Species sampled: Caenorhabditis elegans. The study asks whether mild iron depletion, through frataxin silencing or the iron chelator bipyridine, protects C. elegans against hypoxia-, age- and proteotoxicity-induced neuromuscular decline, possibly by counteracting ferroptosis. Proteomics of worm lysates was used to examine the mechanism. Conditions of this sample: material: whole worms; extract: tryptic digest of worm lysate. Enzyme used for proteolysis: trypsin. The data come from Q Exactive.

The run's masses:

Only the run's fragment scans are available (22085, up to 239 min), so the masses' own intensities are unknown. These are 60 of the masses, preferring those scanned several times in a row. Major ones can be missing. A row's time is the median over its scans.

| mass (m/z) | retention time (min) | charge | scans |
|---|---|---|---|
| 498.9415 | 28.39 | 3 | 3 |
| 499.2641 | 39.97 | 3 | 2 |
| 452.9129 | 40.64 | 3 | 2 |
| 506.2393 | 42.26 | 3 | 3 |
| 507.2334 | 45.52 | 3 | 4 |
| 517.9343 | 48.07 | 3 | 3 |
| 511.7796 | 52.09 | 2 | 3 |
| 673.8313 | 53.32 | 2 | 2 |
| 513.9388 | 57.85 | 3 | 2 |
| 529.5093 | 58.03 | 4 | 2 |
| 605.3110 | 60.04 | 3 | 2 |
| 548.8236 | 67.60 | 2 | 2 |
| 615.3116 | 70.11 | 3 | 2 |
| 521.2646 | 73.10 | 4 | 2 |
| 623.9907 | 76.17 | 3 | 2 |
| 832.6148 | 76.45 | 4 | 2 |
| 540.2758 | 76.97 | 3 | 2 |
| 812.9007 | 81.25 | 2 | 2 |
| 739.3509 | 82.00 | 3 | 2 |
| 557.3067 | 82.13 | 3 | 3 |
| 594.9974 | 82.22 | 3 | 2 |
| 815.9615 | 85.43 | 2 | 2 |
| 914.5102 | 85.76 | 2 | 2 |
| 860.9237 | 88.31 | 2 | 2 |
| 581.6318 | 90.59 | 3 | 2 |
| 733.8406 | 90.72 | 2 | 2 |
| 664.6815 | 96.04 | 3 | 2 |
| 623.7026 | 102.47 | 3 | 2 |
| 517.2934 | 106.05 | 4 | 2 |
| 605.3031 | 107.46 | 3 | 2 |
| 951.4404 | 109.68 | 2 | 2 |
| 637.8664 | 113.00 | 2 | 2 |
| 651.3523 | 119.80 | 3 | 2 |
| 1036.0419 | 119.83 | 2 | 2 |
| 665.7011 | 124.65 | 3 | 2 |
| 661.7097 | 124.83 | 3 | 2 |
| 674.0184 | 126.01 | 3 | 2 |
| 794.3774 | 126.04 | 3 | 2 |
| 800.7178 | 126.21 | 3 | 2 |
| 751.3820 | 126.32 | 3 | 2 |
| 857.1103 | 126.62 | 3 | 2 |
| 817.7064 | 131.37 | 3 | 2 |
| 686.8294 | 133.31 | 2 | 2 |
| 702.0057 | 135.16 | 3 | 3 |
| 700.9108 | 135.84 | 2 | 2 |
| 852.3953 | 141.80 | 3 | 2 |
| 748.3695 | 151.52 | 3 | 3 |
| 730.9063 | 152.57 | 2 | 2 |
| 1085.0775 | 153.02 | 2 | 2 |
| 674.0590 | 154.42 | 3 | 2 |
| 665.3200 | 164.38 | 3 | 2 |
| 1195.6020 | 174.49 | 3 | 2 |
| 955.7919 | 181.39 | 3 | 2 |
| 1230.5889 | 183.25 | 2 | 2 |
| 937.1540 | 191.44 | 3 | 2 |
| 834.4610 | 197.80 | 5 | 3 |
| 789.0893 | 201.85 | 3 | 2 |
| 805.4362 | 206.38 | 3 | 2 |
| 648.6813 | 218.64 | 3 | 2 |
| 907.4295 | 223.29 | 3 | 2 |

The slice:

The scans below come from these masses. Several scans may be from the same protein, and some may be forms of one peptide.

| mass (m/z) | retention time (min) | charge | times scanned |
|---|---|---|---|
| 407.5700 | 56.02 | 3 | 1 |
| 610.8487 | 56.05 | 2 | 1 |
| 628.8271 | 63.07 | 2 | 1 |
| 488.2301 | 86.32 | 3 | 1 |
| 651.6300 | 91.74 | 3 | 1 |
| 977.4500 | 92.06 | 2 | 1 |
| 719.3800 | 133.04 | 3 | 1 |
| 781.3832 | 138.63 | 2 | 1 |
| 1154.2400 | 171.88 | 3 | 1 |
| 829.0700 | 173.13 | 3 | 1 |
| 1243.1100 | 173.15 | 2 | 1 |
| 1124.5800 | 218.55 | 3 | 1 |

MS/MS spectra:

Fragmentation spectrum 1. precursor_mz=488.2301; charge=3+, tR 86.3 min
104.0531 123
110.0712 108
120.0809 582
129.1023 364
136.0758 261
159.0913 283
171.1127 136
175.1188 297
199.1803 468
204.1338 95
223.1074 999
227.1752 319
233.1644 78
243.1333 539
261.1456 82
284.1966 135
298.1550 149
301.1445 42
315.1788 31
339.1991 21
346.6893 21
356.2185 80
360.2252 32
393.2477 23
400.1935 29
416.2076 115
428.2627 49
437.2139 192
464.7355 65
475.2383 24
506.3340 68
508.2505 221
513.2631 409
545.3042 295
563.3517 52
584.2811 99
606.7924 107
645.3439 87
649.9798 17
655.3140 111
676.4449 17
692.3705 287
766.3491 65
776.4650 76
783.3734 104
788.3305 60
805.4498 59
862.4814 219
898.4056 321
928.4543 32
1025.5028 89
Suggested sequence: SYWKDQFAFDR (0.99)
Peaks accounted for:
120.0809,F immonium
136.0758,Y immonium
159.0913,W immonium
175.1188,y1+
223.1074,a2+
315.1788,int(WK)
437.2139,y3+
508.2505,y4+
606.7924,y9++
655.3140,y5+
766.3491,y6-NH3+
783.3734,y6+
898.4056,y7+

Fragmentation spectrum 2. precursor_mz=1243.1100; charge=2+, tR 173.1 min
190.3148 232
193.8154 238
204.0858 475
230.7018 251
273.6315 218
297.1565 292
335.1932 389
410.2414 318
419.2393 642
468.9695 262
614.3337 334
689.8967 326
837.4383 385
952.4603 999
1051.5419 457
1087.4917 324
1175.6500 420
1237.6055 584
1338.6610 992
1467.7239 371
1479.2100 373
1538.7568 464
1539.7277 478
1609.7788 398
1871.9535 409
Suggested sequence: SVGALWFNAAETWVDTQSSVTSK picked at isotope +1 (0.85); or none of these (0.15)
Peaks accounted for:
297.1565,b4-H2O+
335.1932,y3+
410.2414,b5-H2O+
614.3337,b6+
837.4383,y8+
952.4603,y9+
1051.5419,y10+
1237.6055,y11+
1338.6610,y12+
1467.7239,y13+
1538.7568,y14+
1609.7788,y15+

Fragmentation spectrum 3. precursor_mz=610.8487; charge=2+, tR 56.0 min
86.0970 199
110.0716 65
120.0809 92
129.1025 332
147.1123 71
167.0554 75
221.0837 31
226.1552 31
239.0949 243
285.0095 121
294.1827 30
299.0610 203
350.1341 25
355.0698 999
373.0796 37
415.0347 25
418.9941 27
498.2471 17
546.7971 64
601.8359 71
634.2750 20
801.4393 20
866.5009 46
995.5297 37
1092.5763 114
Suggested sequence: KPEALLTSSFK (0.99)
Peaks accounted for:
86.0970,L/I immonium
120.0809,F immonium
129.1025,y1-H2O+
147.1123,y1+
226.1552,b2+
294.1827,y2+
546.7971,y10++
601.8359,parent-H2O++
866.5009,y8+
995.5297,y9+
1092.5763,y10+

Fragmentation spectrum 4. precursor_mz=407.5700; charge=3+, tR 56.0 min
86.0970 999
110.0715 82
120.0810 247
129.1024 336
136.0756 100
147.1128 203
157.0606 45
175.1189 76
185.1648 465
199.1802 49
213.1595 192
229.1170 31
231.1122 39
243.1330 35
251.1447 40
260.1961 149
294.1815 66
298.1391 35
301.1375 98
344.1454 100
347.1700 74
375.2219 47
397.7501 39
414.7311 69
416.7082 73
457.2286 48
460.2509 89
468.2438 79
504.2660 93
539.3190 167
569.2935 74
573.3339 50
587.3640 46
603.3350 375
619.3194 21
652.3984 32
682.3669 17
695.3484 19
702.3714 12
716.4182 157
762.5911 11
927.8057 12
Suggested sequence: KPEALLTSSFK (0.99)
Peaks accounted for:
86.0970,L/I immonium
120.0810,F immonium
129.1024,y1-H2O+
147.1128,y1+
294.1815,y2+
298.1391,int(PEA)
468.2438,y4+
539.3190,b5+
569.2935,y5+
652.3984,b6+

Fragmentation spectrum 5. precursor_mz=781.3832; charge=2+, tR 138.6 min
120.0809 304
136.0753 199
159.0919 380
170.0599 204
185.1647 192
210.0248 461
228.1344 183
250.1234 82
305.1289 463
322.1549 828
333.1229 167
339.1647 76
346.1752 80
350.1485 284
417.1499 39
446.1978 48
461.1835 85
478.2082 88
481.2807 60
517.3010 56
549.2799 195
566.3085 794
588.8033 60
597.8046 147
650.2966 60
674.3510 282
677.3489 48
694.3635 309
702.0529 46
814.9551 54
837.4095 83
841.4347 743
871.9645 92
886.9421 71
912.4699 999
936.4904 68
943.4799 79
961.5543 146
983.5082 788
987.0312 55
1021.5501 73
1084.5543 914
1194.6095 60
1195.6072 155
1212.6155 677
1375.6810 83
Suggested sequence: WYQTAAFQPFFR (0.99)
Peaks accounted for:
120.0809,F immonium
136.0753,Y immonium
159.0919,W immonium
322.1549,a2+
350.1485,b2+
461.1835,b3-NH3+
478.2082,b3+
549.2799,y4-NH3+
566.3085,y4+
597.8046,y10-H2O++
650.2966,b5+
677.3489,y5-NH3+
694.3635,y5+
841.4347,y6+
912.4699,y7+
983.5082,y8+
1084.5543,y9+
1194.6095,y10-H2O+
1212.6155,y10+
1375.6810,y11+

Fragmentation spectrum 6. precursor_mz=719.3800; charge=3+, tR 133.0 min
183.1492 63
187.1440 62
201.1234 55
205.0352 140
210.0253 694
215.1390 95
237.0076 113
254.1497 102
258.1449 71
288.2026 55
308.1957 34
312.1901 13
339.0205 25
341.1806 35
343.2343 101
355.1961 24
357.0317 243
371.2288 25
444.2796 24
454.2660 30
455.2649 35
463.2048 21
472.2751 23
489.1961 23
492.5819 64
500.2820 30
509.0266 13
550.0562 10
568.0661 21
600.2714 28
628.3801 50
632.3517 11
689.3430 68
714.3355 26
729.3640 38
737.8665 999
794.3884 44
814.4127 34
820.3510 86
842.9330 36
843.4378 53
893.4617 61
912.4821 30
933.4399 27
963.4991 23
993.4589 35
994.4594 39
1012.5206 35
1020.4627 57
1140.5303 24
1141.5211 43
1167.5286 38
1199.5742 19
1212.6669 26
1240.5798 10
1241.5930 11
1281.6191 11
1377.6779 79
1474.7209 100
Suggested sequence: LTGVTPLPPLFSIGYHQC(+57.02)R (0.99)
Peaks accounted for:
187.1440,a2+
201.1234,int(VT)
215.1390,b2+
254.1497,b3-H2O+
258.1449,int(TGV)
308.1957,int(PLP)
312.1901,int(TPL)
343.2343,a4+
355.1961,int(GVTP)
371.2288,b4+
444.2796,a5+
454.2660,b5-H2O+
455.2649,int(PPLF)
463.2048,y3+
472.2751,b5+
600.2714,y4+
689.3430,y11++
729.3640,y12-NH3++
737.8665,y12++
820.3510,y6+
842.9330,y14++
843.4378,y14++ isotope
893.4617,y15++
933.4399,y7+
1020.4627,y8+
1167.5286,y9+
1377.6779,y11+
1474.7209,y12+

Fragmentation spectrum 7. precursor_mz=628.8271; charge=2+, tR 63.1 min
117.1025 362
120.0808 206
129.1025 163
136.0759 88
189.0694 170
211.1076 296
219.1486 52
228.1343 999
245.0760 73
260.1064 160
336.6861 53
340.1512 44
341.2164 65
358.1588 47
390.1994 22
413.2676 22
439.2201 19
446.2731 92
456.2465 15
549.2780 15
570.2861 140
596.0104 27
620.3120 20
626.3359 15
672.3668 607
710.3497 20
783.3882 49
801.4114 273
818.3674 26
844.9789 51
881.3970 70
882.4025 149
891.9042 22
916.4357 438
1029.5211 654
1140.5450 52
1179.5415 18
Suggested sequence: VQIDEPESAIR (0.99)
Peaks accounted for:
211.1076,b2-NH3+
228.1343,b2+
245.0760,int(DE)
336.6861,y6++
340.1512,int(IDE-H2O)
341.2164,b3+
358.1588,int(IDE)
439.2201,b4-NH3+
446.2731,y4+
456.2465,b4+
570.2861,y10-H2O++
620.3120,parent-NH3++
672.3668,y6+
801.4114,y7+
881.3970,b8-NH3+
916.4357,y8+
1029.5211,y9+
1140.5450,y10-NH3+

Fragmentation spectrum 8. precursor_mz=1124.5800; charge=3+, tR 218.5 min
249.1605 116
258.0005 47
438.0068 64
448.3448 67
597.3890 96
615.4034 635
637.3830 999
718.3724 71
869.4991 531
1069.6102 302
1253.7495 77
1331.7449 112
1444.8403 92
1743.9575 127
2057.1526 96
Suggested sequence: LYNLDVFEYELNNPMALYVSIPYILAHR picked at isotope +1 (0.50); or LYNLDVFEYELNN(+0.98)PMALYVSIPYILAHR (0.05); or none of these (0.45)
Peaks accounted for under the best match:
249.1605,a2+
718.3724,b6+
869.4991,y7+
1069.6102,y9+
1331.7449,y11+
1444.8403,y12+
1743.9575,y15+

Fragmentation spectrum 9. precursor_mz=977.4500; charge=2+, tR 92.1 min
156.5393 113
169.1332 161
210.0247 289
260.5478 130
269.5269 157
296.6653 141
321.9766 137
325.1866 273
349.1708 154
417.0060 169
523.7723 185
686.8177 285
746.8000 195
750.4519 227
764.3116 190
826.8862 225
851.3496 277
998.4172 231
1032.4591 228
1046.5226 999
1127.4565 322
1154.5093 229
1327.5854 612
Suggested sequence: VSDPVQSLEFSYDHDSK picked at isotope +1 (0.85); or none of these (0.15)
Peaks accounted for:
325.1866,int(PVQ)
349.1708,y3+
764.3116,y6+
851.3496,y7+
998.4172,y8+
1127.4565,y9+
1327.5854,y11+

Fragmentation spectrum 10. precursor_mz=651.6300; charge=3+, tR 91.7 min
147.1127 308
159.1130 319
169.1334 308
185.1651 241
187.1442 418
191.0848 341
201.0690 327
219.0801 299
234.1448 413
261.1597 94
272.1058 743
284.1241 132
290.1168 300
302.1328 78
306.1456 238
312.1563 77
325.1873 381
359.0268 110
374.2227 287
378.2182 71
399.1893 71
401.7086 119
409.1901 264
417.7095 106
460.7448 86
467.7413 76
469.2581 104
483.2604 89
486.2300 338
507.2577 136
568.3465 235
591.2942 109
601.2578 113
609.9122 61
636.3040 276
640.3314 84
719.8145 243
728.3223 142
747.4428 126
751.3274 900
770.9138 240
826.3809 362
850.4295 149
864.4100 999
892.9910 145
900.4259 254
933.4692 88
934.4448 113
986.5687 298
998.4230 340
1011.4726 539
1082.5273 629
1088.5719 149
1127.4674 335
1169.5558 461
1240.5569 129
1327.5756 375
Suggested sequence: VSDPVQSLEFSYDHDSK (0.99)
Peaks accounted for:
147.1127,y1+
159.1130,a2+
234.1448,y2+
284.1241,b3-H2O+
302.1328,b3+
312.1563,int(DPV)
325.1873,int(PVQ)
399.1893,b4+
486.2300,y4+
601.2578,y5+
719.8145,y12-NH3++
728.3223,y12++
826.3809,y14++
998.4230,y8+
1127.4674,y9+
1240.5569,y10+
1327.5756,y11+
Apparently also in the isolation window: MSAFLDEC(+57.02)LSK (2+, m/z 650.80): b2+ 219.0801, b3+ 290.1168, y4+ 507.2577, y5+ 636.3040, y6+ 751.3274, y7+ 864.4100, y10+ 1169.5558

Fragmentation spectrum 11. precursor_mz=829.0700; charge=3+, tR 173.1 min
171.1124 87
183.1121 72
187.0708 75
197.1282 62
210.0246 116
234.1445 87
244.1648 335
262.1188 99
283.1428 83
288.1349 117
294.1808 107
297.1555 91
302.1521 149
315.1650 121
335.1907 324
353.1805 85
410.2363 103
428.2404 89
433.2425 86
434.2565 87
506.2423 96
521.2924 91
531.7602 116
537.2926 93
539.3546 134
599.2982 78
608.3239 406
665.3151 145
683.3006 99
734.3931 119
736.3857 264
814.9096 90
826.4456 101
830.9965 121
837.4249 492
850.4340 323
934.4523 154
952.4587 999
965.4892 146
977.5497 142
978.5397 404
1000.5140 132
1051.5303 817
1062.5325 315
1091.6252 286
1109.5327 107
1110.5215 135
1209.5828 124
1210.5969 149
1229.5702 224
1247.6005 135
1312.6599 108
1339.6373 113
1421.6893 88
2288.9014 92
Suggested sequence: SVGALWFNAAETWVDTQSSVTSK picked at isotope +1 (0.90); or SVGALWFN(+0.98)AAETWVDTQSSVTSK (0.10)
Peaks accounted for under the best match:
234.1445,y2+
262.1188,int(FN)
288.1349,int(TW)
297.1555,b4-H2O+
315.1650,b4+
335.1907,y3+
410.2363,b5-H2O+
434.2565,y4+
521.2924,y5+
608.3239,y6+
736.3857,y7+
837.4249,y8+
934.4523,y9-H2O+
952.4587,y9+
1051.5303,y10+
1247.6005,b12+

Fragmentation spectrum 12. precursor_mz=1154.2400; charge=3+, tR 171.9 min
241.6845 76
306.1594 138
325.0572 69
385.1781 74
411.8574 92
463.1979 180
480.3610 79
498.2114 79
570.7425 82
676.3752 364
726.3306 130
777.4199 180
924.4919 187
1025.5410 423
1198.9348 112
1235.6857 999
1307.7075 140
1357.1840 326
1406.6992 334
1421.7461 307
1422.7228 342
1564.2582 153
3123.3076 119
Suggested sequence: WFEWVSGN(+0.98)EVRGESIYVDAPITFTPIYQR (0.55); or none of these (0.45)
Peaks accounted for:
306.1594,a2+
463.1979,b3+
676.3752,y5+
777.4199,y6+
924.4919,y7+
1025.5410,y8+
1235.6857,y10+
1357.1840,y24++
1406.6992,y25++
1421.7461,y12+
1564.2582,y27++

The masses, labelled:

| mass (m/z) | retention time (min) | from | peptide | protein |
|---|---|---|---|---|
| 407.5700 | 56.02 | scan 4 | KPEALLTSSFK | aagr-3 |
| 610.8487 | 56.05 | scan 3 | KPEALLTSSFK | aagr-3 |
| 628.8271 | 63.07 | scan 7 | VQIDEPESAIR | aagr-3 |
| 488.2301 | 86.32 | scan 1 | SYWKDQFAFDR | aagr-3 |
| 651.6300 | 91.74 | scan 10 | VSDPVQSLEFSYDHDSK | aagr-3 |
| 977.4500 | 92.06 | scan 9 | VSDPVQSLEFSYDHDSK picked at isotope +1 | aagr-3 |
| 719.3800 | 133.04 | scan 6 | LTGVTPLPPLFSIGYHQC(+57.02)R | aagr-3 |
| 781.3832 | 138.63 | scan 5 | WYQTAAFQPFFR | aagr-3 |
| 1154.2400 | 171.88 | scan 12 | WFEWVSGN(+0.98)EVRGESIYVDAPITFTPIYQR (uncertain) | aagr-3, if the peptide is right |
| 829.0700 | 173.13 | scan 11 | SVGALWFNAAETWVDTQSSVTSK picked at isotope +1 | aagr-3 |
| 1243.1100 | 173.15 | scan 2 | SVGALWFNAAETWVDTQSSVTSK picked at isotope +1 | aagr-3 |
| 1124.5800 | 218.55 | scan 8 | LYNLDVFEYELNNPMALYVSIPYILAHR picked at isotope +1 (only a guess) | aagr-3, if the peptide is right |

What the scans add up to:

- Scans 1, 2, 3, 4, 5, 6, 7, 9, 10 and 11: 7 peptides of Glucosidase II subunit alpha (aagr-3, Q9U3F8). These scans cover residues 88-98, 269-291, 342-360, 479-489, 623-634, 873-889 and 895-905 of its 910 residues. Scans 8 and 12 may belong here too.